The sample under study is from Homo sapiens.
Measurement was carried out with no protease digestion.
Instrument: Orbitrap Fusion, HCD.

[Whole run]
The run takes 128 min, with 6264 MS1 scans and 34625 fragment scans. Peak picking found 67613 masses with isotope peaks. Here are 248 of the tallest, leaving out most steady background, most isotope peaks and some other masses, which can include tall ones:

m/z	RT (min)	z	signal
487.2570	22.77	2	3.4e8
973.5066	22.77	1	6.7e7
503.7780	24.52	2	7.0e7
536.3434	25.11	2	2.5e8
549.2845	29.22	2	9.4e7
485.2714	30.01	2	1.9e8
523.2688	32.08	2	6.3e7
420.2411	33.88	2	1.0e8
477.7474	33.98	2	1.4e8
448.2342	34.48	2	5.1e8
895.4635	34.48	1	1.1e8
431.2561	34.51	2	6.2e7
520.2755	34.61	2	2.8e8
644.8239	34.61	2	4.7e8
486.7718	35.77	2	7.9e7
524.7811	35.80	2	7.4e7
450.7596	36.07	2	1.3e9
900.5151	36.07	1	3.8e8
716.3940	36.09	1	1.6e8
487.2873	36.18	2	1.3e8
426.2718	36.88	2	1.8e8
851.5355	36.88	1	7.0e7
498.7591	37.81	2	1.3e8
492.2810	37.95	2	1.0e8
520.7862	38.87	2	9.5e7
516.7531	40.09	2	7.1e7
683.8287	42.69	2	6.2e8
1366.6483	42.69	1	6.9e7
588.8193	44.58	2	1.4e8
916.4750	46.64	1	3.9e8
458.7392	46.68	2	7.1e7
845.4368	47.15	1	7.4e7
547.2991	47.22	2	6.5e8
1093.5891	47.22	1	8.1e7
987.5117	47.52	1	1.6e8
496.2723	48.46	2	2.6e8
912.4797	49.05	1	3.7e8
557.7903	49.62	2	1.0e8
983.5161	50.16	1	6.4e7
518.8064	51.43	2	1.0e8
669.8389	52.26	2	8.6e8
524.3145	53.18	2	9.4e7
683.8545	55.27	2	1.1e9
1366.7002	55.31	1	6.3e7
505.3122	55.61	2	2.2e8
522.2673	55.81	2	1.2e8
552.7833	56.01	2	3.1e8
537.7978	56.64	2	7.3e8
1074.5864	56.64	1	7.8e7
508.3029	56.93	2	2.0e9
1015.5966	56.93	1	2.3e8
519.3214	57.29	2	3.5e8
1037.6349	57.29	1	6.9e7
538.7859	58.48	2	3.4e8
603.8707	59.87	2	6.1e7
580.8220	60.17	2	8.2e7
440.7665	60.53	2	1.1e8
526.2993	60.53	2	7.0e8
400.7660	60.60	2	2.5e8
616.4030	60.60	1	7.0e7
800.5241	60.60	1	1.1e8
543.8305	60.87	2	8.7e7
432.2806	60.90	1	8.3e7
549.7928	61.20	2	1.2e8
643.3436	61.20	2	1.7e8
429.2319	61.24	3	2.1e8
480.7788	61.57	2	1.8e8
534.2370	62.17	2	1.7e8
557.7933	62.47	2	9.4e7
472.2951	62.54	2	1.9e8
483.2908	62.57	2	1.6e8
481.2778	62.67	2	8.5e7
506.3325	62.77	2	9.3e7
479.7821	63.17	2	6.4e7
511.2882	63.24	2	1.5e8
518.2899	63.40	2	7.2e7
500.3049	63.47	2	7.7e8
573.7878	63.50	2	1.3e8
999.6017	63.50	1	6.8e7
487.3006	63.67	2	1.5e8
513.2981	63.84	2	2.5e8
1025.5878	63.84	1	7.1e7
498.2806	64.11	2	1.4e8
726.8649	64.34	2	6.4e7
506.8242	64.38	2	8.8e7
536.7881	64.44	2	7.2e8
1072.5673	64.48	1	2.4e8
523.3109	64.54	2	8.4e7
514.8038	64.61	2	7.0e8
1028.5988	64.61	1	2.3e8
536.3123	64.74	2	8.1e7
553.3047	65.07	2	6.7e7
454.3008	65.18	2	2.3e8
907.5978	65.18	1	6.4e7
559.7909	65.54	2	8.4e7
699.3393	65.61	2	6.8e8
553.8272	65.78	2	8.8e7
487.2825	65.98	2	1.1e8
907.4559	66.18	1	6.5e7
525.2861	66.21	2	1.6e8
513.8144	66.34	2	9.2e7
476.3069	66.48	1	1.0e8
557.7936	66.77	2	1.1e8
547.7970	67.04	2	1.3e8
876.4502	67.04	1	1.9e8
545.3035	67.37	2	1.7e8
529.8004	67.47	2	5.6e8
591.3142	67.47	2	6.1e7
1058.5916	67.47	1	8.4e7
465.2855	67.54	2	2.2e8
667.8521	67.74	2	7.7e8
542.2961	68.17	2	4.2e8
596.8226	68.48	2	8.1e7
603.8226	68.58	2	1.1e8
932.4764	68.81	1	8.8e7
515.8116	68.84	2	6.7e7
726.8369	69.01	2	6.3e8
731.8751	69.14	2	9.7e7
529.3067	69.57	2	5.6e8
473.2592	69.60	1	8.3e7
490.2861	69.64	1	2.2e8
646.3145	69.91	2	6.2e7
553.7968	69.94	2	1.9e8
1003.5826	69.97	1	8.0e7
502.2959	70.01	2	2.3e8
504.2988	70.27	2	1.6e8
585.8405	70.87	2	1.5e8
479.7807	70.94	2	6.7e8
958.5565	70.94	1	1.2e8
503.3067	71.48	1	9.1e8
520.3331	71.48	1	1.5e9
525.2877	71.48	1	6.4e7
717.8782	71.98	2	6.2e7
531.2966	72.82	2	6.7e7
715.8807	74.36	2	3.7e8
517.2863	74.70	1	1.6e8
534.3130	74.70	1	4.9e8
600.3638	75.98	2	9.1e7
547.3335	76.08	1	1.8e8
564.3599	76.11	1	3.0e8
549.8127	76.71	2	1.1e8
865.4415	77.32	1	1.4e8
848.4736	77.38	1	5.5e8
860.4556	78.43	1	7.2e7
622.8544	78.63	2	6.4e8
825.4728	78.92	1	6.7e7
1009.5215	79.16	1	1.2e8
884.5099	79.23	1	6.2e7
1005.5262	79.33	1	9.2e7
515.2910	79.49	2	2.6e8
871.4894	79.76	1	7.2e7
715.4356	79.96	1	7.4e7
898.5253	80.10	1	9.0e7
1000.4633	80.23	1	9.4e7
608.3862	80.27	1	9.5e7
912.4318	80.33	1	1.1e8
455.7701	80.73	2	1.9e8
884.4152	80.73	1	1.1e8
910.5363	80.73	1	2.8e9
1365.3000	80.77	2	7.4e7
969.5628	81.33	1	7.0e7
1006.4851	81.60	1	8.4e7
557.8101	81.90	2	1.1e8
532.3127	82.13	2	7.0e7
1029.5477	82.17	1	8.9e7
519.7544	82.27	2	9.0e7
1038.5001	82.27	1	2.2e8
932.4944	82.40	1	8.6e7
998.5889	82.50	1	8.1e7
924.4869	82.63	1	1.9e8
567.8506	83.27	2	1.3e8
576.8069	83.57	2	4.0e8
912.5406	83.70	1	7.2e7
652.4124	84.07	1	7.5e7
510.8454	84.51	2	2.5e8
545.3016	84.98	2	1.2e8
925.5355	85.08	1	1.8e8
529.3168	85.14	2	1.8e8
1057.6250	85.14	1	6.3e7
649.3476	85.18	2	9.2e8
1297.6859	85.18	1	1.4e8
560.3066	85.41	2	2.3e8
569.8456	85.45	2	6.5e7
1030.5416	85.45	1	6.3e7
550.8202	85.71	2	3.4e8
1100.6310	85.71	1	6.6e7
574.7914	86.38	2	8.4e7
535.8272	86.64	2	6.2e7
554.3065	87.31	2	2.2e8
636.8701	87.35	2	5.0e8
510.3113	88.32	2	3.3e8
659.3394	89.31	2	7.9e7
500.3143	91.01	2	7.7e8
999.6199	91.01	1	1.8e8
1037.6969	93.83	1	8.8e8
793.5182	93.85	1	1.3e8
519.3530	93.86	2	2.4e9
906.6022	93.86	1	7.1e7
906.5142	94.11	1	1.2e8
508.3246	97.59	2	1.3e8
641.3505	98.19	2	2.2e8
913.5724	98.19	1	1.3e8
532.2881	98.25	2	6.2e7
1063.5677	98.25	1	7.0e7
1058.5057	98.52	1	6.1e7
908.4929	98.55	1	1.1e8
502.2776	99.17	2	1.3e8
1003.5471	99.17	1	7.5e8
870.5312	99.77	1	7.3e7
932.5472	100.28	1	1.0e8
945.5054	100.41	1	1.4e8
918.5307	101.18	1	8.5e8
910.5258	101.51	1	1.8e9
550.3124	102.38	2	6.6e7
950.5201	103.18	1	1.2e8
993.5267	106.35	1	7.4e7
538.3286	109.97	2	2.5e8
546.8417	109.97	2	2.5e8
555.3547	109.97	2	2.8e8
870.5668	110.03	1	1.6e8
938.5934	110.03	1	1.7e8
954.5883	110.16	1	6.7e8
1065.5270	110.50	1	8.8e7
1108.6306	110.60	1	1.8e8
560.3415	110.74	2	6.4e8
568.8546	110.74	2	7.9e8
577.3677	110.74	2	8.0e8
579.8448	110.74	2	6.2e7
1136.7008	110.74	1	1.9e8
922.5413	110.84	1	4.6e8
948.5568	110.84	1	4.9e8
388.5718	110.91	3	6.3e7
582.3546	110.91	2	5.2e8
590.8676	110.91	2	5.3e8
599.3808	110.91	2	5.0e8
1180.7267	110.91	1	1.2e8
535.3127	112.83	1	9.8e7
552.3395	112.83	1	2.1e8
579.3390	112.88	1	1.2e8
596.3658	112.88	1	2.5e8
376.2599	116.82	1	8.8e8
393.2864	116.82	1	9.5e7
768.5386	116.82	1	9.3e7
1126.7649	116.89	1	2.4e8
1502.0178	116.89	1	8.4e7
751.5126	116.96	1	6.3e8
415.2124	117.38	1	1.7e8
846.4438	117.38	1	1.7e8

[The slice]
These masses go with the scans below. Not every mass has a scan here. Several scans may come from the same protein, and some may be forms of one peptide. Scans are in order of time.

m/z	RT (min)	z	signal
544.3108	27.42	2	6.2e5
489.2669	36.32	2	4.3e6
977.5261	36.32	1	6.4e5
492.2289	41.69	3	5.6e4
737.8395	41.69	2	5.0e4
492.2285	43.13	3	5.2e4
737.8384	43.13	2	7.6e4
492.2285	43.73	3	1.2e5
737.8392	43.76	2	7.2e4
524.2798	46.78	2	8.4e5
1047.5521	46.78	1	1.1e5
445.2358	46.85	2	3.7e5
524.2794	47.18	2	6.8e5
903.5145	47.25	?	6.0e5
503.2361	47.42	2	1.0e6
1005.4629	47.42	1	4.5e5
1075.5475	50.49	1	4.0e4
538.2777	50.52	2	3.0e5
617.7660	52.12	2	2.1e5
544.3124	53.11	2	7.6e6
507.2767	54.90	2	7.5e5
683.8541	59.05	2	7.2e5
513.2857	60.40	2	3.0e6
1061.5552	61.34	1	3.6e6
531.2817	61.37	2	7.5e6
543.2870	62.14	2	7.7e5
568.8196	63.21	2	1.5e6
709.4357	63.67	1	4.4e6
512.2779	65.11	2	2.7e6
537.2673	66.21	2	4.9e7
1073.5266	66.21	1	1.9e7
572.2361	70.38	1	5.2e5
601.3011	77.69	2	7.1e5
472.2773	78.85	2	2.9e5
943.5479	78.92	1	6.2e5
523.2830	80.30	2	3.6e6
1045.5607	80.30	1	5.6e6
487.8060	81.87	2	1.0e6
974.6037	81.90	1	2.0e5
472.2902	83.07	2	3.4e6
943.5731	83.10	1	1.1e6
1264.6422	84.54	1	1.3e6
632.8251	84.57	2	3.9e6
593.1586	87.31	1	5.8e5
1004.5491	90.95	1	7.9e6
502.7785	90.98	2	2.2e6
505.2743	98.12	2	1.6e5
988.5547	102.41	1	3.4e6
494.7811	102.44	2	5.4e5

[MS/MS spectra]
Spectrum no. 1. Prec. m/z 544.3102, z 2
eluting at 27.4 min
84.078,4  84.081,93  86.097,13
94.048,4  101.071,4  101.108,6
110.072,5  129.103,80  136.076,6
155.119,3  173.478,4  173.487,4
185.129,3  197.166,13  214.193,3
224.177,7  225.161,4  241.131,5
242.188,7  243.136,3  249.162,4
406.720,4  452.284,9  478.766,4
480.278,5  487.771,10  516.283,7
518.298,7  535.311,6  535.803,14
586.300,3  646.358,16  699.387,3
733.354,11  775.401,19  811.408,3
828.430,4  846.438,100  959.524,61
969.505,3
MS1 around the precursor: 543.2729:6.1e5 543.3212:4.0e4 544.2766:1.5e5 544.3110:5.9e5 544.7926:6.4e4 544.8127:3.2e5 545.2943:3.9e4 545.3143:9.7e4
Suggested sequence: KLAEQTREL, firm
Source protein: Transmembrane protein 203 (TMEM203, Q969S6)
Peak assignments:
846.438,y7
84.081,immonium K-NH3
959.524,y8
775.401,y6
646.358,y5
535.803,precursor-NH3++
86.097,immonium L/I
242.188,b2
224.177,b2-H2O
518.298,y4
535.311,precursor-H2O++
101.108,a1
478.766,b8++
225.161,b2-NH3
828.430,y7-H2O
101.071,immonium Q
243.136,y2-H2O
214.193,a2
185.129,int LA

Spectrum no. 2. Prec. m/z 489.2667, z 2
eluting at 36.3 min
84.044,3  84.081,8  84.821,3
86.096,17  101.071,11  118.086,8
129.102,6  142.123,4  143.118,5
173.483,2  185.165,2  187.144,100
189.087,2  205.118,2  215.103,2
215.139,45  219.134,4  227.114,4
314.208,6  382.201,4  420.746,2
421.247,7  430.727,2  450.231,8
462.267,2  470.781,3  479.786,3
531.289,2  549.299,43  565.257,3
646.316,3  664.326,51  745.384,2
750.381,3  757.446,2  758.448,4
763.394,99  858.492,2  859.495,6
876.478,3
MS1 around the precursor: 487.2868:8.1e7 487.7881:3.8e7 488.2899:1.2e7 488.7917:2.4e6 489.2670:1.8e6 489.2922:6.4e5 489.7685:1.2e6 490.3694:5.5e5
Suggested sequence: TLVDSRTSV, firm
Source protein: Nucleoporin SEH1 (SEH1L, Q96EE3)
Peak assignments:
187.144,a2
763.394,y7
664.326,y6
215.139,b2
549.299,y5
86.096,immonium L/I
118.086,y1
314.208,b3
382.201,y7++
646.316,y6-H2O
876.478,y8
430.727,b8++
531.289,y5-H2O
745.384,y7-H2O
215.103,int VD
189.087,int TS
205.118,y2
462.267,y4

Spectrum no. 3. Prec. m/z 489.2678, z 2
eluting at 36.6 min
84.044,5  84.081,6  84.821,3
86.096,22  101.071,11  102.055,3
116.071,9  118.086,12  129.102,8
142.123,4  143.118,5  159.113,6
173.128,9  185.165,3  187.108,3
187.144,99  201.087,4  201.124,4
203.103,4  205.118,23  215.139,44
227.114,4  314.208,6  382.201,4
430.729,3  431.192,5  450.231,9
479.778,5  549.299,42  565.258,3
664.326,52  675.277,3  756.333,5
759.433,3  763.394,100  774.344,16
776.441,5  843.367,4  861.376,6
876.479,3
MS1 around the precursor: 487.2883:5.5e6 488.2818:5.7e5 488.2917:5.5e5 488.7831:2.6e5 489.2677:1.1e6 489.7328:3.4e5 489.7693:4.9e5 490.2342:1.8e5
Same precursor as scan 2 and at about the same time. The peaks in common include that scan's b8++, y1, y2, y5, y6, y7, y7++ and y8.
Suggested sequence: TLVDSRTSV, firm
Source protein: Nucleoporin SEH1 (SEH1L, Q96EE3)
Peak assignments:
763.394,y7
187.144,a2
664.326,y6
215.139,b2
549.299,y5
205.118,y2
86.096,immonium L/I
118.086,y1
314.208,b3
382.201,y7++
187.108,y2-H2O
876.479,y8
430.729,b8++

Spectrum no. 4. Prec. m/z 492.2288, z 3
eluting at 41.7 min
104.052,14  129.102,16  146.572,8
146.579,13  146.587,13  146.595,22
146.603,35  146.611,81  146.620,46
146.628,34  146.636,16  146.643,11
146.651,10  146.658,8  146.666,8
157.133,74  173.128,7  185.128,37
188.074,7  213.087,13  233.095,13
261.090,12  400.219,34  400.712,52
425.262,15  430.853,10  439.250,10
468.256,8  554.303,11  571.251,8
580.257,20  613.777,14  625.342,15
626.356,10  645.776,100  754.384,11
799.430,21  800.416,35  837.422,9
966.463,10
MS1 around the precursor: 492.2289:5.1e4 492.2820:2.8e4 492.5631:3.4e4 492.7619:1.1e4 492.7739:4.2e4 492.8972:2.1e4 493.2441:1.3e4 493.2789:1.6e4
Suggested sequence: ALMEEM[+15.9949]EAEHRL, firm
Source protein: DNA polymerase delta catalytic subunit (POLD1, P28340)
Peak assignments:
645.776,y10++
157.133,a2
185.128,b2
580.257,y9++
425.262,y3
625.342,y5
104.052,immonium M
613.777,y10-CH4SO++
754.384,y6
554.303,y4
430.853,y10+++
966.463,y8-CH4SO
837.422,y7-CH4SO
571.251,y9-H2O++

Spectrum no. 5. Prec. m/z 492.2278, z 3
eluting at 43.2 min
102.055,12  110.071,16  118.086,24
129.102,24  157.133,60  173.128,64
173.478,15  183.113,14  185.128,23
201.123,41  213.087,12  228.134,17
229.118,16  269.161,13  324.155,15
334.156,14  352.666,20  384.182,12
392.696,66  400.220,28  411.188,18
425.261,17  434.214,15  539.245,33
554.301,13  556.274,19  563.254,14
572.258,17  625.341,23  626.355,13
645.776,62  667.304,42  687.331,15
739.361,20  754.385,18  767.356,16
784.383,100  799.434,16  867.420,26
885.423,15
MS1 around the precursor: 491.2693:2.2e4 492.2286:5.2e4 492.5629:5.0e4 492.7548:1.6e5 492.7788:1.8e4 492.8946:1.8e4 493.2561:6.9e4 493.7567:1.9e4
The same precursor as scan 4, but 2 min later. A modification may sit on another residue here, which would move the fragments between the two sites. Shared peaks include scan 4's b2, y3, y4, y5, y6 and y10++.
Suggested sequence: ALM[+15.9949]EEMEAEHRL, firm
Source protein: DNA polymerase delta catalytic subunit (POLD1, P28340)
Peak assignments:
645.776,y10++
157.133,a2
867.420,y7-H2O
185.128,b2
625.341,y5
754.385,y6
425.261,y3
572.258,y9++
110.071,immonium H
434.214,y7-H2O++
885.423,y7
563.254,y9-H2O++
554.301,y4
102.055,immonium E

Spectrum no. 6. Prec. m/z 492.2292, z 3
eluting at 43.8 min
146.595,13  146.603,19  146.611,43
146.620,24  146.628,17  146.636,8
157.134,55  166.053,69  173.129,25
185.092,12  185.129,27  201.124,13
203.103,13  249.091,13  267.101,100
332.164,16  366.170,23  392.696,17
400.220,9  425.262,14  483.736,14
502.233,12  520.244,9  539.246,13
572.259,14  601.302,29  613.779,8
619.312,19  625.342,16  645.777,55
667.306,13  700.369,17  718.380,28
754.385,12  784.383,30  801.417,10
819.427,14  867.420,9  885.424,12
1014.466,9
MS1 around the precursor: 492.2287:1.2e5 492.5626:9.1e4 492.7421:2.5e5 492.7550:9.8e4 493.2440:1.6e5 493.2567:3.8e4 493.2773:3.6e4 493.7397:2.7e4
Same precursor as scan 4, but 2 min later. A modification may sit on another residue here, which would move the fragments between the two sites. The peaks in common include scan 4's b2, y3, y5, y6 and y10++.
Suggested sequence: ALM[+15.9949]EEMEAEHRL, firm
Source protein: DNA polymerase delta catalytic subunit (POLD1, P28340)
Peak assignments:
645.777,y10++
157.134,a2
185.129,b2
625.342,y5
332.164,b3
425.262,y3
572.259,y9++
885.424,y7
754.385,y6
867.420,y7-H2O
1014.466,y8
613.779,y10-CH4SO++

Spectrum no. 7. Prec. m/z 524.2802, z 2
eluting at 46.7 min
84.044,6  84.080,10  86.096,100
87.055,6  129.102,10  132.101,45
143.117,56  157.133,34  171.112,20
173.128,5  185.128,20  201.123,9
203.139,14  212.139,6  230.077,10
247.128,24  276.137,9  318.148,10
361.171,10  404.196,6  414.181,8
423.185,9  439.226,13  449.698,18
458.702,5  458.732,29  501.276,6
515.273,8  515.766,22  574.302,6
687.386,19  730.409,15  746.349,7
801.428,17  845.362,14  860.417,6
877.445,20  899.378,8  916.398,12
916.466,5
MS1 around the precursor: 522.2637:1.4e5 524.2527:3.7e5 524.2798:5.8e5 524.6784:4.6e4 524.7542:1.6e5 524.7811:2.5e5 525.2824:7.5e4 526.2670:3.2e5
Suggested sequence: GLM[+15.9949]KQLNDL, firm
Source protein: Cell division cycle 5-like protein (CDC5L, Q99459)
Peak assignments:
86.096,immonium L/I
143.117,a2
132.101,y1
458.732,b8++
247.128,y2
515.766,precursor-NH3++
877.445,y7
171.112,b2
687.386,b6
801.428,b7
730.409,y6
439.226,y7++
230.077,int ND
84.080,immonium K-NH3
361.171,y3
318.148,b3
276.137,int M[+15.9949]K
515.273,precursor-H2O++
574.302,b5
860.417,y7-NH3
404.196,int M[+15.9949]KQ
87.055,immonium N
84.044,immonium Q-NH3

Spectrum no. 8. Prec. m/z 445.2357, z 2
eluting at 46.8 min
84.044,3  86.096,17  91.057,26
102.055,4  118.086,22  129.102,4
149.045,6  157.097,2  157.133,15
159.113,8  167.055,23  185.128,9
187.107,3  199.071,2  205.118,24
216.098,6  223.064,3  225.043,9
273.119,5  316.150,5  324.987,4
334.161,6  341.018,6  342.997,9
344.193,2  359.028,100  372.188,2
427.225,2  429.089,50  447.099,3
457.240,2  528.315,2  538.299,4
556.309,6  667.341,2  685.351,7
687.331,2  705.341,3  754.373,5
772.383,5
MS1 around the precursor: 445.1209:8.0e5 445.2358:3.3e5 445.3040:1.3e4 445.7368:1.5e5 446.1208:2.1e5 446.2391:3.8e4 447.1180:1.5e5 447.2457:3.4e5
Suggested sequence: ALSQGVESV, firm
Source protein: Mitochondrial import inner membrane translocase subunit TIM44 (TIMM44, O43615)
Peak assignments:
205.118,y2
118.086,y1
86.096,immonium L/I
157.133,a2
185.128,b2
685.351,b7
556.309,b6
334.161,y3
772.383,b8
273.119,int SQG
754.373,b8-H2O
316.150,y3-H2O
538.299,b6-H2O
102.055,immonium E
187.107,y2-H2O
705.341,y7
84.044,immonium E-H2O
667.341,b7-H2O
372.188,int SQGV
687.331,y7-H2O
528.315,a6
457.240,b5

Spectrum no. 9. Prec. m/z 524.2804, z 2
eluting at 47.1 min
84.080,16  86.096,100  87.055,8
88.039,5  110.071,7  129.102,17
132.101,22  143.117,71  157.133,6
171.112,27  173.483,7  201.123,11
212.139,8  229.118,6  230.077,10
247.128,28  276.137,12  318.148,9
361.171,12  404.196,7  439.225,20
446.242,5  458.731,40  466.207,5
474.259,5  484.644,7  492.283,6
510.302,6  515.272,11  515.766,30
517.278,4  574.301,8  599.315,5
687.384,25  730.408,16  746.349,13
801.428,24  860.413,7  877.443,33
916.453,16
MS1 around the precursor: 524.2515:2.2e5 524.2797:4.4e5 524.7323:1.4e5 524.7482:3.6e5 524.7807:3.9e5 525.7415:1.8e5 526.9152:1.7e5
The same precursor as scan 7 and at about the same time. The peaks in common include scan 7's b7, b8++, y1, y2, y3, y6, y7 and y7++.
Suggested sequence: GLM[+15.9949]KQLNDL, firm
Source protein: Cell division cycle 5-like protein (CDC5L, Q99459)
Peak assignments:
86.096,immonium L/I
143.117,a2
458.731,b8++
877.443,y7
515.766,precursor-NH3++
247.128,y2
171.112,b2
687.384,b6
801.428,b7
132.101,y1
439.225,y7++
730.408,y6
84.080,immonium K-NH3
916.453,b8
361.171,y3
276.137,int M[+15.9949]K
515.272,precursor-H2O++
230.077,int ND
318.148,b3
574.301,b5
87.055,immonium N
860.413,y7-NH3
404.196,int M[+15.9949]KQ
229.118,y2-H2O
510.302,b5-CH4SO
474.259,y4
88.039,immonium D
446.242,b4
517.278,int LM[+15.9949]KQ

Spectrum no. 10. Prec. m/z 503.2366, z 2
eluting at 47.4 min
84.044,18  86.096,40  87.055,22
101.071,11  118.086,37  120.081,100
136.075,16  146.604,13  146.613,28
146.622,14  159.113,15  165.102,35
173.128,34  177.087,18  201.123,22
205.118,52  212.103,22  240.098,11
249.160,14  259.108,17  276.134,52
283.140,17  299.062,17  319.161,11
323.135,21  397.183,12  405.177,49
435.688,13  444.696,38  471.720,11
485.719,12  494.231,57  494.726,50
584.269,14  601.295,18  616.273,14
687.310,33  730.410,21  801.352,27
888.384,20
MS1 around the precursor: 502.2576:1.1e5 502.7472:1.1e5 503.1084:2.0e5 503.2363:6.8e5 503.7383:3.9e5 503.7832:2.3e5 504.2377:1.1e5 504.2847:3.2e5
Suggested sequence: FQEPNANSV, firm
Source protein: Intraflagellar transport protein 122 homolog (IFT122, Q9HBG6)
Peak assignments:
120.081,immonium F
494.231,precursor-H2O++
276.134,b2
205.118,y2
494.726,precursor-NH3++
405.177,b3
118.086,y1
687.310,b6
801.352,b7
212.103,int PN
87.055,immonium N
888.384,b8
601.295,y6
84.044,immonium E-H2O
283.140,int PNA
259.108,b2-NH3
584.269,y6-NH3
616.273,b5
397.183,int PNAN
319.161,y3
101.071,immonium Q

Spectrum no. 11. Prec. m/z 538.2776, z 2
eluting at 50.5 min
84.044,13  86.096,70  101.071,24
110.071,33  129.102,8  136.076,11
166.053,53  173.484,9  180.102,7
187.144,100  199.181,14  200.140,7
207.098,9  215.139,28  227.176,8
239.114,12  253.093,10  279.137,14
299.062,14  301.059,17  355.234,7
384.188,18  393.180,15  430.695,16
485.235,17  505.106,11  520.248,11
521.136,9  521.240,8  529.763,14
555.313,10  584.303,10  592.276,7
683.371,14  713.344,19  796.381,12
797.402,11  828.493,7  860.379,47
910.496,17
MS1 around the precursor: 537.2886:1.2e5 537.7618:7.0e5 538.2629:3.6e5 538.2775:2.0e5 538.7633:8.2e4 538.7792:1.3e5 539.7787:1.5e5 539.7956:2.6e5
Suggested sequence: ILQEAQNLM[+15.9949], firm
Source protein: Cell division cycle 5-like protein (CDC5L, Q99459)
Peak assignments:
86.096,immonium L/I
166.053,y1
215.139,y2-CH4SO
101.071,immonium Q
910.496,b8
393.180,y3
529.763,precursor-NH3++
683.371,b6
199.181,a2
279.137,y2
84.044,immonium E-H2O
555.313,b5
227.176,b2
521.240,y4
355.234,b3
592.276,y5

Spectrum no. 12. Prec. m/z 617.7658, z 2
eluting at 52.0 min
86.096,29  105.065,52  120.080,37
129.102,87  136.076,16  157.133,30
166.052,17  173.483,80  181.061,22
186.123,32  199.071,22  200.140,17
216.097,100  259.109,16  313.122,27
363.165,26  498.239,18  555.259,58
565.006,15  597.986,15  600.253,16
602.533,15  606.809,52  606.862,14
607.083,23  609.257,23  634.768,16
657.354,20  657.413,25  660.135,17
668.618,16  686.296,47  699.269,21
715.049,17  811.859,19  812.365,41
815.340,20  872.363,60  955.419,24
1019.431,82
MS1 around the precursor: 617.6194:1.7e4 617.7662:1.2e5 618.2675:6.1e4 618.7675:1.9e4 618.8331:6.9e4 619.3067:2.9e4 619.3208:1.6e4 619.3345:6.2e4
Suggested sequence: SQFGEMGGKFM[+15.9949], firm
Source protein: Eukaryotic translation initiation factor 4 gamma 2 (EIF4G2, P78344)
Peak assignments:
216.097,b2
1019.431,y9
872.363,y8
555.259,y5
686.296,y6
120.080,immonium F
186.123,int GK
313.122,y2
363.165,b3
609.257,precursor-NH3++
199.071,b2-NH3
815.340,y7
498.239,y4
166.052,y1

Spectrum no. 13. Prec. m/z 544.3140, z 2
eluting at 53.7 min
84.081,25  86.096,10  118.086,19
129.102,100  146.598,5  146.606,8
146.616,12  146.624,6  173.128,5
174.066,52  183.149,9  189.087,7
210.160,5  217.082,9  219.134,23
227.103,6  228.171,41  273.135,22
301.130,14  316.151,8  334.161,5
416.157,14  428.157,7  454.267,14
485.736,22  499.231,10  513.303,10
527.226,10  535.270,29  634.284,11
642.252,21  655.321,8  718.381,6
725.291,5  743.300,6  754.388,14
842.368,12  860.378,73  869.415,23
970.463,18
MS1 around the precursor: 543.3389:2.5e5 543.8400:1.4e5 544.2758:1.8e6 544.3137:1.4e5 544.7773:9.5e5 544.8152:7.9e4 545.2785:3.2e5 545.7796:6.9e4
Suggested sequence: KLQPQITM[+15.9949]I, tentative; else GRRTRRSQA, speculative
The fragments do not clearly separate these candidates.
Source protein: Eukaryotic translation initiation factor 4 gamma 2 (EIF4G2, P78344), if the peptide is right
Peak assignments (top candidate):
84.081,immonium K-NH3
86.096,immonium L/I
718.381,y6

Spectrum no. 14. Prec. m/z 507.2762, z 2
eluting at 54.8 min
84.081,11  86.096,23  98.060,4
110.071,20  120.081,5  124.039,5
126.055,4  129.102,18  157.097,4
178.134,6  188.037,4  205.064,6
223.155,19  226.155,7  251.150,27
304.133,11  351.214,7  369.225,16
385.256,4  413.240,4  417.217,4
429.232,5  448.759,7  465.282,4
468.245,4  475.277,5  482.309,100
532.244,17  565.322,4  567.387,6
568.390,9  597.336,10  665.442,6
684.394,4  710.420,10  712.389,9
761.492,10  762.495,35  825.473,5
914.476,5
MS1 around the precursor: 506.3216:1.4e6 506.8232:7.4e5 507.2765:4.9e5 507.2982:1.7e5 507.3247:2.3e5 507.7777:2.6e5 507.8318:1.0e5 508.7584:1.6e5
Suggested sequence: VGM[+15.9949]LDPPRI, firm
Source protein: Sarcoplasmic/endoplasmic reticulum calcium ATPase 2 (ATP2A2, P16615)
Peak assignments:
482.309,y4
86.096,immonium L/I
129.102,a2
532.244,b5
304.133,b3
597.336,y5
710.420,y6
351.214,int PPR
205.064,int GM[+15.9949]
475.277,precursor-CH4SO++
429.232,y7++
914.476,y8
465.282,y4-NH3
385.256,y3
157.097,b2
417.217,b4
468.245,b5-CH4SO

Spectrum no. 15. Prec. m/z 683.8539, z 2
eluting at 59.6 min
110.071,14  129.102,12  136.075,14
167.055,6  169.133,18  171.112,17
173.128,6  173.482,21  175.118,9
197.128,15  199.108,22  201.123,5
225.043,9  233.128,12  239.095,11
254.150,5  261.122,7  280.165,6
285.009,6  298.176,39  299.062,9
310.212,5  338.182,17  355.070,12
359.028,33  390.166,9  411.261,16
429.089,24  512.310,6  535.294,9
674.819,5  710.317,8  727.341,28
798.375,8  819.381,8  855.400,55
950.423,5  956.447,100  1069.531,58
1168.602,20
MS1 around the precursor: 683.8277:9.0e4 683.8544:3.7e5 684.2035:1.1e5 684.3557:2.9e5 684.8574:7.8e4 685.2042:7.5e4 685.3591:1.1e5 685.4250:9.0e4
Suggested sequence: not identified

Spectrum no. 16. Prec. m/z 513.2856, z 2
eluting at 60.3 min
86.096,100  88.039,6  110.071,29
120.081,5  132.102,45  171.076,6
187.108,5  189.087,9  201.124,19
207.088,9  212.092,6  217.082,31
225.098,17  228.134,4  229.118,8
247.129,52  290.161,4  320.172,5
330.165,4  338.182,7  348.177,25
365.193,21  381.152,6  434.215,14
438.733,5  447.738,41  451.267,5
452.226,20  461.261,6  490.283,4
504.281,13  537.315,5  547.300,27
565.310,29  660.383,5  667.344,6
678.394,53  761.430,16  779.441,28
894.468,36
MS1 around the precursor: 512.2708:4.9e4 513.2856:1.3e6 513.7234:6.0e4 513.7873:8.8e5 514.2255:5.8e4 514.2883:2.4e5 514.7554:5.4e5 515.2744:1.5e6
Suggested sequence: VQHSIITDL, firm
Source protein: DNA polymerase delta catalytic subunit (POLD1, P28340)
Peak assignments:
86.096,immonium L/I
678.394,b6
247.129,y2
132.102,y1
447.738,b8++
894.468,b8
217.082,int TD
110.071,immonium H
565.310,b5
779.441,b7
547.300,b5-H2O
348.177,y3
365.193,b3
452.226,b4
201.124,int SI
225.098,int HS
761.430,b7-H2O
434.215,b4-H2O
504.281,precursor-H2O++
189.087,int TD-CO
207.088,int HS-H2O
229.118,y2-H2O
338.182,int HSI
88.039,immonium D
461.261,y4
537.315,a5
451.267,int HSII
320.172,int HSI-H2O
660.383,b6-H2O
438.733,b8-H2O++
228.134,b2
330.165,y3-H2O

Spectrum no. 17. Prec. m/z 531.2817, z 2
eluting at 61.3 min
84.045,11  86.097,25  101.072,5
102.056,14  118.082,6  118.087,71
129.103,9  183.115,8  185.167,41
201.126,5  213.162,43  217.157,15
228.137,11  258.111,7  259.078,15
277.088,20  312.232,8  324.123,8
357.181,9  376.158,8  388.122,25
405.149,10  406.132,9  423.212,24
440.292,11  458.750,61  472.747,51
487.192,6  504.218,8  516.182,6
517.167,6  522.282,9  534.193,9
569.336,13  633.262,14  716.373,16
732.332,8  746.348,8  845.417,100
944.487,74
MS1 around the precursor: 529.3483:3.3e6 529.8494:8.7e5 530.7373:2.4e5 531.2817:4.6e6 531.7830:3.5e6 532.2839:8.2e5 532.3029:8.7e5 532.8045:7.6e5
Suggested sequence: VLVQEM[+15.9949]EVV, firm
Source protein: Cell division cycle 5-like protein (CDC5L, Q99459)
Peak assignments:
845.417,b7
944.487,b8
118.087,y1
213.162,b2
185.167,a2
86.097,immonium L/I
388.122,int EM[+15.9949]E-H2O
277.088,int EM[+15.9949]
716.373,b6
217.157,y2
259.078,int EM[+15.9949]-H2O
102.056,immonium E
569.336,b5
228.137,int VQ
440.292,b4
84.045,immonium E-H2O
405.149,int QEM[+15.9949]
357.181,int VQE
406.132,int EM[+15.9949]E
534.193,int QEM[+15.9949]E
522.282,precursor-H2O++
312.232,b3
732.332,y6-H2O
376.158,int M[+15.9949]EV
504.218,int VQEM[+15.9949]
258.111,int QE
101.072,immonium Q

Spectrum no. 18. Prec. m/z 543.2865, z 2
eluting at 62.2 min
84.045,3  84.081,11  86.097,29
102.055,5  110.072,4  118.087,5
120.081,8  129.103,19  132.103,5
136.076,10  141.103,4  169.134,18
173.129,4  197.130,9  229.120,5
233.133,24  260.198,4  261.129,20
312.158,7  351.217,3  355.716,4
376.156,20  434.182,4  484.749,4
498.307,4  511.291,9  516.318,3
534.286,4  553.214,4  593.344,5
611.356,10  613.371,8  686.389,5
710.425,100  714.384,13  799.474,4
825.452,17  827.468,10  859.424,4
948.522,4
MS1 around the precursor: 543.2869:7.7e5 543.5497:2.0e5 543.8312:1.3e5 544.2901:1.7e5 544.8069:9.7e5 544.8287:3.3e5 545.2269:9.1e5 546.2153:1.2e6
Suggested sequence: M[+15.9949]LDPPRIEV, firm
Source protein: Sarcoplasmic/endoplasmic reticulum calcium ATPase 2 (ATP2A2, P16615)
Peak assignments:
710.425,y6
86.097,immonium L/I
233.133,a2
376.156,b3
261.129,b2
825.452,y7
197.130,b2-CH4SO
511.291,precursor-CH4SO++
613.371,y5
312.158,b3-CH4SO
593.344,int PPRIE
229.120,y2-H2O
118.087,y1
102.055,immonium E
484.749,b8++
498.307,y4-H2O
355.716,y6++
534.286,precursor-H2O++
84.045,immonium E-H2O
351.217,int PPR
516.318,y4

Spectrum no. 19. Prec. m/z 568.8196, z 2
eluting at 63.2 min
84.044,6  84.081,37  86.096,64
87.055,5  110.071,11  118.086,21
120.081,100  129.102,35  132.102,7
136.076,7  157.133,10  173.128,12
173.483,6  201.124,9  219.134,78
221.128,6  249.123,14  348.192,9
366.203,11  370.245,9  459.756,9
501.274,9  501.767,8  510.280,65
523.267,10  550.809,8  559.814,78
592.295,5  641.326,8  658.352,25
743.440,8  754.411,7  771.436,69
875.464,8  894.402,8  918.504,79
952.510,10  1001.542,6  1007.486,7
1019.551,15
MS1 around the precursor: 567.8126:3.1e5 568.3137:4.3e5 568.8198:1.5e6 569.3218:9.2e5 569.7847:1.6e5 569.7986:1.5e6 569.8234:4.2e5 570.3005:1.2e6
Suggested sequence: KLQSSNIFTV, firm
Source protein: AP-1 complex subunit beta-1 (AP1B1, Q10567)
Peak assignments:
120.081,immonium F
918.504,b8
219.134,y2
559.814,precursor-H2O++
771.436,b7
510.280,b9++
86.096,immonium L/I
84.081,immonium K-NH3
658.352,b6
118.086,y1
1019.551,b9
249.123,int FT
366.203,y3
501.274,b9-H2O++
201.124,y2-H2O
370.245,b3
459.756,b8++
348.192,y3-H2O
501.767,b9-NH3++
641.326,b6-NH3
743.440,a7
754.411,b7-NH3
221.128,int FT-CO
84.044,immonium Q-NH3
1001.542,b9-H2O
87.055,immonium N

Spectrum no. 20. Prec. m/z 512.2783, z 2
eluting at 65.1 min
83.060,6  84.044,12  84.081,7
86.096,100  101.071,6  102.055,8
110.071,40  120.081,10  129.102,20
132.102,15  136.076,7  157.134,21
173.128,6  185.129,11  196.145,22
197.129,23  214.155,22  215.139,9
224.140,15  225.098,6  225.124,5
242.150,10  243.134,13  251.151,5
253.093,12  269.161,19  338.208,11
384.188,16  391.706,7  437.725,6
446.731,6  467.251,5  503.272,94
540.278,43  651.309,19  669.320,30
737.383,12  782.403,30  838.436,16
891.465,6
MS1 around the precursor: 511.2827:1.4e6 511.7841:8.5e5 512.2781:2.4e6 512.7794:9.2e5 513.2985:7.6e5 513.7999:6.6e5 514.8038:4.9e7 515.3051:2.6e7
Suggested sequence: QLLEGVDHL, firm
Source protein: Serine/threonine-protein kinase PINK1, mitochondrial (PINK1, Q9BXM7)
Peak assignments:
86.096,immonium L/I
503.272,precursor-H2O++
540.278,y5
110.071,immonium H
782.403,y7
669.320,y6
214.155,a2
651.309,y6-H2O
269.161,y2
384.188,y3
132.102,y1
224.140,b2-H2O
243.134,int LE
737.383,b7-H2O
84.044,immonium E-H2O
253.093,int DH
338.208,b3-NH3
242.150,b2
215.139,int LE-CO
102.055,immonium E
391.706,y7++
446.731,b8++
225.098,int DH-CO
437.725,b8-H2O++
101.071,a1
467.251,b4-NH3
251.151,y2-H2O
225.124,b2-NH3

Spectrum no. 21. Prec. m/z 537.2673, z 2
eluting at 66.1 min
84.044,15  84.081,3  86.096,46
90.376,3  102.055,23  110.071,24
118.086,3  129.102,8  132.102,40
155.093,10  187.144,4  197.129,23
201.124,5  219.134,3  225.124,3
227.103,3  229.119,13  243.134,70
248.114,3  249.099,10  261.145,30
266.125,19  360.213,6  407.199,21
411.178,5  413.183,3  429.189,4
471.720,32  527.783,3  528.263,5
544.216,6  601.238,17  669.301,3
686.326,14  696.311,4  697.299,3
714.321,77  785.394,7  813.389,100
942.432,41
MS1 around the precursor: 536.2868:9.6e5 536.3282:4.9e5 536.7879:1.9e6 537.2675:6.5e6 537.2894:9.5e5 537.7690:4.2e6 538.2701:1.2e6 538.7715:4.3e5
Suggested sequence: HQYDGLVEL, firm
Source protein: Sarcoplasmic/endoplasmic reticulum calcium ATPase 2 (ATP2A2, P16615)
Peak assignments:
813.389,b7
714.321,b6
243.134,y2-H2O
86.096,immonium L/I
942.432,b8
132.102,y1
471.720,b8++
261.145,y2
110.071,immonium H
102.055,immonium E
407.199,b7++
266.125,b2
601.238,b5
84.044,immonium E-H2O
686.326,a6
229.119,int VE
249.099,b2-NH3
785.394,a7
360.213,y3
544.216,b4
201.124,int VE-CO
528.263,precursor-H2O++
411.178,b3-H2O
696.311,b6-H2O
429.189,b3
697.299,b6-NH3
248.114,b2-H2O

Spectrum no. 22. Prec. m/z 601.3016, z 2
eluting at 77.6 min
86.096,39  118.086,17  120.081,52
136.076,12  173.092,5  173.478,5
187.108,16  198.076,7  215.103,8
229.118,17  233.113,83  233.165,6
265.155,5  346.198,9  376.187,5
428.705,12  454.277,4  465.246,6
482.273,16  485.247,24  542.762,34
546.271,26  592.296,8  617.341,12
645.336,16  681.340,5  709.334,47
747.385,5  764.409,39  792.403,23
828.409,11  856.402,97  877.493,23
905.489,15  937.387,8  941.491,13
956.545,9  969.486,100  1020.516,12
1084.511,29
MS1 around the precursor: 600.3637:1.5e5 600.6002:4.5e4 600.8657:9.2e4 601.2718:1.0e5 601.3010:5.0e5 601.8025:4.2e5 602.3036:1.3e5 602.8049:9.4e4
Suggested sequence: RM[+15.9949]IEYFIDV, firm
Source protein: Ras-GEF domain-containing family member 1B (RASGEF1B, Q0VAM2)
Peak assignments:
969.486,b7
856.402,b6
233.113,y2
120.081,immonium F
709.334,b5
86.096,immonium L/I
542.762,b8++
1084.511,b8
546.271,b4
485.247,b7++
792.403,b6-CH4SO
118.086,y1
229.118,int ID
482.273,b4-CH4SO
645.336,b5-CH4SO
905.489,b7-CH4SO
941.491,a7
428.705,b6++
1020.516,b8-CH4SO
136.076,immonium Y
828.409,a6
346.198,y3
592.296,precursor-H2O++
215.103,y2-H2O
681.340,a5
376.187,int FID

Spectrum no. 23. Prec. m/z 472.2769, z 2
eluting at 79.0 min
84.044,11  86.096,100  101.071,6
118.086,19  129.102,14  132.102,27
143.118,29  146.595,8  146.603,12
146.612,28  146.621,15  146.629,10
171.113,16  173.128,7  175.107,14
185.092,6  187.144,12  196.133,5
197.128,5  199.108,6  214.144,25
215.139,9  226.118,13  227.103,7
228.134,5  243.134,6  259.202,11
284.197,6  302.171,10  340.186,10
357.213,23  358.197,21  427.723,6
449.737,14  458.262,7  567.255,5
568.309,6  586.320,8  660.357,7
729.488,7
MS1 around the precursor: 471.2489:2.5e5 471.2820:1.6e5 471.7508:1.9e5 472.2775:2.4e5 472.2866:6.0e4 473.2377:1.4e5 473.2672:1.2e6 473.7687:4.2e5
Suggested sequence: GLLTTTPQI, firm
Source protein: Serine/threonine-protein kinase 17B (STK17B, O94768)
Peak assignments:
86.096,immonium L/I
143.118,a2
132.102,y1
357.213,y3
171.113,b2
226.118,int PQ
187.144,int LT-CO
84.044,immonium Q-NH3
340.186,y3-NH3
215.139,int LT
458.262,y4
660.357,y6
284.197,b3
243.134,y2-NH3
101.071,immonium Q
199.108,int TP
197.128,int LT-H2O

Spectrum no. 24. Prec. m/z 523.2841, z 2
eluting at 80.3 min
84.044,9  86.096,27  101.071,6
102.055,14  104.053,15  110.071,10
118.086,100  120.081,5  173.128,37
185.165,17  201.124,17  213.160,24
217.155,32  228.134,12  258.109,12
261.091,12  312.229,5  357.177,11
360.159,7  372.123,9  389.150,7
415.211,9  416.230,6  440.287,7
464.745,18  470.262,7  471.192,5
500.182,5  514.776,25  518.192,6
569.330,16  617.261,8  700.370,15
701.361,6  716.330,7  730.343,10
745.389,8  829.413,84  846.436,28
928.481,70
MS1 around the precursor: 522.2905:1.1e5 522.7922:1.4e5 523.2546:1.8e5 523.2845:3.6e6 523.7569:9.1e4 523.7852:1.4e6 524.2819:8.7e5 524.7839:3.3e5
Against scan 17, this peptide measures about 16.00 Da lighter. Shared peaks include that scan's b2, b3, b4, b5, y1 and y2. Moved by the same mass: scan 17's b6 to 700.370, b7 to 829.413, b8 to 928.481.
Suggested sequence: VLVQEMEVV, firm
Source protein: Cell division cycle 5-like protein (CDC5L, Q99459)
Peak assignments:
118.086,y1
829.413,b7
928.481,b8
217.155,y2
86.096,immonium L/I
514.776,precursor-NH3++
213.160,b2
185.165,a2
569.330,b5
104.053,immonium M
700.370,b6
102.055,immonium E
228.134,int VQ
258.109,int QE
261.091,int EM
357.177,int VQE
84.044,immonium E-H2O
389.150,int QEM
470.262,int LVQE
440.287,b4
716.330,y6-H2O
360.159,int MEV
518.192,int QEME
101.071,immonium Q
312.229,b3

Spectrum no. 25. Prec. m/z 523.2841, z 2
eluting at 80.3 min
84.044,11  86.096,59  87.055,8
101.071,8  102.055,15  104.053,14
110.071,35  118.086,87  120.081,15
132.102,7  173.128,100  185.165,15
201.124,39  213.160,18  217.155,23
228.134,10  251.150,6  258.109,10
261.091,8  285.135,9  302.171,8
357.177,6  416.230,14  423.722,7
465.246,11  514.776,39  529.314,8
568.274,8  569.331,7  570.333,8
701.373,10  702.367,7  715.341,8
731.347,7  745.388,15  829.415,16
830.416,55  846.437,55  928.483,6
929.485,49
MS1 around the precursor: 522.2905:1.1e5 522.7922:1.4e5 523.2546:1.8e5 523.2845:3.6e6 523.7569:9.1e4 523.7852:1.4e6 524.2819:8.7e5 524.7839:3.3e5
Same precursor as scan 24 and at about the same time. Shared peaks include scan 24's b2, b5, b7, b8, y1 and y2.
Suggested sequence: VLVQEMEVV, firm
Source protein: Cell division cycle 5-like protein (CDC5L, Q99459)
Peak assignments:
118.086,y1
86.096,immonium L/I
514.776,precursor-NH3++
217.155,y2
213.160,b2
829.415,b7
185.165,a2
102.055,immonium E
104.053,immonium M
84.044,immonium E-H2O
101.071,immonium Q
569.331,b5
928.483,b8
357.177,int VQE
Another precursor seems to contribute: SLTSEIHFL (2+, m/z 523.78): y1 132.102, b2 201.124, b3 302.171, y3 416.230, y4 529.314, y6 745.388, y7 846.437

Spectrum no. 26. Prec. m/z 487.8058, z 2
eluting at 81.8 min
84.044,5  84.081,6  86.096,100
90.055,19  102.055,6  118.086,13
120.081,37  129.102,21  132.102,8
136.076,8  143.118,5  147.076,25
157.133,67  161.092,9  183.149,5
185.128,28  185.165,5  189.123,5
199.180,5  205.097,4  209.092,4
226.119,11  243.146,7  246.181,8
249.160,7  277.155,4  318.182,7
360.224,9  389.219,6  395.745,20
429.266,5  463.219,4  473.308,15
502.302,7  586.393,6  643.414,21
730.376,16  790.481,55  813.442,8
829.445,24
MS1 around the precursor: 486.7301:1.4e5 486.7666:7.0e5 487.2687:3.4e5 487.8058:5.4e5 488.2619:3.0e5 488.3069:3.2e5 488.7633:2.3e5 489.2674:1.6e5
Suggested sequence: AIFGILNKV, firm
Source protein: Protein phosphatase Slingshot homolog 1 (SSH1, Q8WYL5)
Peak assignments:
86.096,immonium L/I
157.133,a2
790.481,y7
120.081,immonium F
185.128,b2
643.414,y6
395.745,y7++
473.308,y4
118.086,y1
360.224,y3
246.181,y2
243.146,int NK
318.182,int IFG
502.302,b5
84.081,immonium K-NH3
586.393,y5
389.219,b4
429.266,b8++
205.097,int FG

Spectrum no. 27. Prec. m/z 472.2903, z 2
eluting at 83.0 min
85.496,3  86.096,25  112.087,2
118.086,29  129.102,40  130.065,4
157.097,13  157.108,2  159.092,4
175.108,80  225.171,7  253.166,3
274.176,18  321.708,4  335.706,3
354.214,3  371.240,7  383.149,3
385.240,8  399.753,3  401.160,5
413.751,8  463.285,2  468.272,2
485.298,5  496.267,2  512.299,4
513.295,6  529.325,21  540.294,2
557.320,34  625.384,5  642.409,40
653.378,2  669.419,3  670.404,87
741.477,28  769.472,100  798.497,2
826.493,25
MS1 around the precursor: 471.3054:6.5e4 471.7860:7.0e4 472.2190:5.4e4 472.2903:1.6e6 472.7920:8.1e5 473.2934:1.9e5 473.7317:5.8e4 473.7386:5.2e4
Suggested sequence: RLTWIVGV, firm
Source protein: Solute carrier family 12 member 7 (SLC12A7, Q9Y666)
Peak assignments:
769.472,b6
670.404,b5
175.108,y2
642.409,a5
557.320,b4
118.086,y1
741.477,a6
826.493,b7
86.096,immonium L/I
529.325,a4
274.176,y3
157.097,y2-H2O
413.751,b7++
385.240,b6++
371.240,b3
159.092,immonium W
253.166,b2-NH3
335.706,b5++
354.214,b3-NH3
463.285,precursor-H2O++
112.087,immonium R-NH3
798.497,a7
540.294,b4-NH3
653.378,b5-NH3

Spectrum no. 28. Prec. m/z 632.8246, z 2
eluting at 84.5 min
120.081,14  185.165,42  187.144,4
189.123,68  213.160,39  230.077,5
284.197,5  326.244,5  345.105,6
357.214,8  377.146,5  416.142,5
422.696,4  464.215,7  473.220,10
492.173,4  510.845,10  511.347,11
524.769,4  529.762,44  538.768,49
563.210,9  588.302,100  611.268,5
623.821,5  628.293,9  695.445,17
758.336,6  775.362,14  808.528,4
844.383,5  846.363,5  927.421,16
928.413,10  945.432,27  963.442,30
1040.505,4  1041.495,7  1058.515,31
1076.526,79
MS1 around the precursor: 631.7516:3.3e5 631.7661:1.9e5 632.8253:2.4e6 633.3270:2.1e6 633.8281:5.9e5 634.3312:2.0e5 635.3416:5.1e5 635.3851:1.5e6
Suggested sequence: VLADDNFSTIVA, firm
Source protein: Sarcoplasmic/endoplasmic reticulum calcium ATPase 2 (ATP2A2, P16615) (or a close relative)
Peak assignments:
1076.526,b10
189.123,y2
185.165,a2
213.160,b2
1058.515,b10-H2O
963.442,b9
945.432,b9-H2O
775.362,b7
120.081,immonium F
628.293,b6
758.336,b7-NH3
345.105,int DDN
611.268,b6-NH3
230.077,int DN
844.383,b8-H2O
377.146,int DNF
284.197,b3
623.821,precursor-H2O++
416.142,int ADDN
492.173,int DDNF

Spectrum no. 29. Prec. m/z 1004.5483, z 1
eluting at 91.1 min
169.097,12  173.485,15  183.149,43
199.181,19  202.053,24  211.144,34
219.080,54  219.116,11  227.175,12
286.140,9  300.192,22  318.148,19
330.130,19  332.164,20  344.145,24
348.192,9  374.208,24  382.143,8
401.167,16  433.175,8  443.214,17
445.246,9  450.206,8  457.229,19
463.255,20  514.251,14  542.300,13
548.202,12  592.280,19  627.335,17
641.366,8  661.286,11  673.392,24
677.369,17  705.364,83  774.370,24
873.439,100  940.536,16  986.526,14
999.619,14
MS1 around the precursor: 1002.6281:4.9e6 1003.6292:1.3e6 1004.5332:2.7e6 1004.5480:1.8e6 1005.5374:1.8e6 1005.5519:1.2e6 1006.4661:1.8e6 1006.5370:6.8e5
Suggested sequence: AM[+15.9949]LPIYPAI, firm
Source protein: Ankyrin repeat domain-containing protein 17 (ANKRD17, O75179)
Peak assignments:
705.364,b6
219.080,b2
183.149,int LP-CO
211.144,int LP
374.208,int PIY
673.392,y6
300.192,y3
332.164,b3
463.255,y4
677.369,a6
542.300,b5
169.097,int PA
445.246,y4-H2O
641.366,b6-CH4SO
Another precursor seems to contribute: ILDDVAM[+15.9949]VL (1+, m/z 1004.53): b2 227.175, b4 457.229, b6 627.335, b7 774.370, b8 873.439

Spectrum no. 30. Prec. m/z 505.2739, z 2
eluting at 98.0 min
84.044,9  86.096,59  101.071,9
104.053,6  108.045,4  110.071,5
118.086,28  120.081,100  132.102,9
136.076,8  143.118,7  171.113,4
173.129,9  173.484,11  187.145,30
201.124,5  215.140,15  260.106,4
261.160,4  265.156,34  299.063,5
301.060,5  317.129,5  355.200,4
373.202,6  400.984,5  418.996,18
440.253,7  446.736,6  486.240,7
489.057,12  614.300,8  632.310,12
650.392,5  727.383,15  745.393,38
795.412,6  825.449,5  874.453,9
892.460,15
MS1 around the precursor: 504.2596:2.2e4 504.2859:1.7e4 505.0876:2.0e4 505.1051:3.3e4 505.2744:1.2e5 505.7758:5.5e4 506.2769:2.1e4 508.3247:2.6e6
Suggested sequence: TLTCVNLFV, firm
Source protein: Integrator complex subunit 6-like (INTS6L, Q5JSJ4)
Peak assignments:
120.081,immonium F
86.096,immonium L/I
745.393,b7
265.156,y2
187.145,a2
118.086,y1
215.140,b2
892.460,b8
727.383,b7-H2O
632.310,b6
874.453,b8-H2O
614.300,b6-H2O
795.412,y7
317.129,int CVN
261.160,int LF

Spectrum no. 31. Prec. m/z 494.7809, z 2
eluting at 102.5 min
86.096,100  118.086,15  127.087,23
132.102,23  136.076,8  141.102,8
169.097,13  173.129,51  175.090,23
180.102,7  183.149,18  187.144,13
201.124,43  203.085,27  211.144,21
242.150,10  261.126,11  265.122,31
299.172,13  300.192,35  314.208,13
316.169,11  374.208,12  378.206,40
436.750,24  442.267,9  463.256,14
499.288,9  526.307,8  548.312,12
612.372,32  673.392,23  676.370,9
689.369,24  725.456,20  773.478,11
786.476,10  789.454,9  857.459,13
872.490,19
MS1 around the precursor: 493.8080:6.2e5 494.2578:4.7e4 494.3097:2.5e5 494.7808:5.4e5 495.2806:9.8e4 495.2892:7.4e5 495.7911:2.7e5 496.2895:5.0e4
Relative to scan 29, the neutral mass is about 15.99 Da lighter. The peaks in common include that scan's y3, y4 and y6. Moved by the same mass: that scan's b2 to 203.085, b3 to 316.169, b5 to 526.307, b6 to 689.369.
Suggested sequence: AMLPIYPAI, firm
Source protein: Ankyrin repeat domain-containing protein 17 (ANKRD17, O75179)
Peak assignments:
86.096,immonium L/I
300.192,y3
203.085,b2
689.369,b6
673.392,y6
132.102,y1
175.090,a2
463.256,y4
857.459,b8
374.208,int PIY
316.169,b3
786.476,y7
526.307,b5
136.076,immonium Y
Another precursor seems to contribute: SLLQGIIM[+15.9949]V (2+, m/z 495.29): y1 118.086, b2 201.124, y2 265.122, b3 314.208, y3 378.206, b4 442.267, b5 499.288, y5 548.312, b6 612.372, y6 676.370, b7 725.456, y7 789.454, b8 872.490

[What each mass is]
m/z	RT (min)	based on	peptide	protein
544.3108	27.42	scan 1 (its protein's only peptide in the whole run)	KLAEQTREL	TMEM203 (rests on one peptide)
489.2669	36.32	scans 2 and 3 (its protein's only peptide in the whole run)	TLVDSRTSV	SEH1L (rests on one peptide)
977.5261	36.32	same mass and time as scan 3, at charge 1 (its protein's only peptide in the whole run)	TLVDSRTSV	SEH1L (rests on one peptide)
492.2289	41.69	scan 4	ALMEEM[+15.9949]EAEHRL	POLD1
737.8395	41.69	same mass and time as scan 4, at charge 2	ALMEEM[+15.9949]EAEHRL	POLD1
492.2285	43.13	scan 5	ALM[+15.9949]EEMEAEHRL	POLD1
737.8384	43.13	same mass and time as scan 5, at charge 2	ALM[+15.9949]EEMEAEHRL	POLD1
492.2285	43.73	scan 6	ALM[+15.9949]EEMEAEHRL	POLD1
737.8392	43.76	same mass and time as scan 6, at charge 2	ALM[+15.9949]EEMEAEHRL	POLD1
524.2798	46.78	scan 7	GLM[+15.9949]KQLNDL	CDC5L
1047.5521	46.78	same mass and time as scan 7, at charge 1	GLM[+15.9949]KQLNDL	CDC5L
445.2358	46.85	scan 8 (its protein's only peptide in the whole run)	ALSQGVESV	TIMM44 (rests on one peptide)
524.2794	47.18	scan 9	GLM[+15.9949]KQLNDL	CDC5L
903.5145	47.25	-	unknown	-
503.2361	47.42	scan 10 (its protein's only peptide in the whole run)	FQEPNANSV	IFT122 (rests on one peptide)
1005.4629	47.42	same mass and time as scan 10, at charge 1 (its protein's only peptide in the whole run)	FQEPNANSV	IFT122 (rests on one peptide)
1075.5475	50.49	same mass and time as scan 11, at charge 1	ILQEAQNLM[+15.9949]	CDC5L
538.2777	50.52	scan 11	ILQEAQNLM[+15.9949]	CDC5L
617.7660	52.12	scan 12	SQFGEMGGKFM[+15.9949]	EIF4G2
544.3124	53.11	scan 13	KLQPQITM[+15.9949]I (uncertain)	EIF4G2, if the peptide is right
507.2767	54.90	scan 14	VGM[+15.9949]LDPPRI	ATP2A2
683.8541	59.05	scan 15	unknown	-
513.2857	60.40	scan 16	VQHSIITDL	POLD1
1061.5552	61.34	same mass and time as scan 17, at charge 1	VLVQEM[+15.9949]EVV	CDC5L
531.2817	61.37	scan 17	VLVQEM[+15.9949]EVV	CDC5L
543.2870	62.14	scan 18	M[+15.9949]LDPPRIEV	ATP2A2
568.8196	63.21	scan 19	KLQSSNIFTV	AP1B1
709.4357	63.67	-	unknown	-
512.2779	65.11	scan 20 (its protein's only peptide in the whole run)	QLLEGVDHL	PINK1 (rests on one peptide)
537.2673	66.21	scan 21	HQYDGLVEL	ATP2A2
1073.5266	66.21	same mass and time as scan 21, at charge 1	HQYDGLVEL	ATP2A2
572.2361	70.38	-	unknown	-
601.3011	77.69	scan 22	RM[+15.9949]IEYFIDV	RASGEF1B
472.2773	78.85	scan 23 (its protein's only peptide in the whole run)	GLLTTTPQI	STK17B (rests on one peptide)
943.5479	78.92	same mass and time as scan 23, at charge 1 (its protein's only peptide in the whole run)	GLLTTTPQI	STK17B (rests on one peptide)
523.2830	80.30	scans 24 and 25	VLVQEMEVV	CDC5L
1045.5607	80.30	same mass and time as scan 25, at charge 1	VLVQEMEVV	CDC5L
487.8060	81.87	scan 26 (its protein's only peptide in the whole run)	AIFGILNKV	SSH1 (rests on one peptide)
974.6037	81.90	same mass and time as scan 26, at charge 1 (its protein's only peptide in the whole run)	AIFGILNKV	SSH1 (rests on one peptide)
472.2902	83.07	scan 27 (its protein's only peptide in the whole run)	RLTWIVGV	SLC12A7 (rests on one peptide)
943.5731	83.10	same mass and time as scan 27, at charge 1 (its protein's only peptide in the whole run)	RLTWIVGV	SLC12A7 (rests on one peptide)
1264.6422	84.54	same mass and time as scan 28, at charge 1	VLADDNFSTIVA	ATP2A2 (or a close relative)
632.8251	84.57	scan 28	VLADDNFSTIVA	ATP2A2 (or a close relative)
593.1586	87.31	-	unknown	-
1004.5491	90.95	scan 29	AM[+15.9949]LPIYPAI	ANKRD17
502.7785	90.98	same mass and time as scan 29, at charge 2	AM[+15.9949]LPIYPAI	ANKRD17
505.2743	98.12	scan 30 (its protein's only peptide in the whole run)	TLTCVNLFV	INTS6L (rests on one peptide)
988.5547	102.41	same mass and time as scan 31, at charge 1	AMLPIYPAI	ANKRD17
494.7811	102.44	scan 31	AMLPIYPAI	ANKRD17

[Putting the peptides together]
- Scans 4, 5, 6 and 16: 2 peptides of DNA polymerase delta catalytic subunit (POLD1, P28340). These scans cover residues 39-50 and 489-497 of its 1107 residues.
- Scans 7, 9, 11, 17, 24 and 25: 3 peptides of Cell division cycle 5-like protein (CDC5L, Q99459). These scans cover residues 362-370, 635-643 and 730-738 of its 802 residues.
- Scans 14, 18, 21 and 28: 4 peptides of Sarcoplasmic/endoplasmic reticulum calcium ATPase 2 (ATP2A2, P16615). These scans cover residues 405-413, 596-606 and 733-744 of its 1042 residues. 1 of the peptides could also come from a close relative.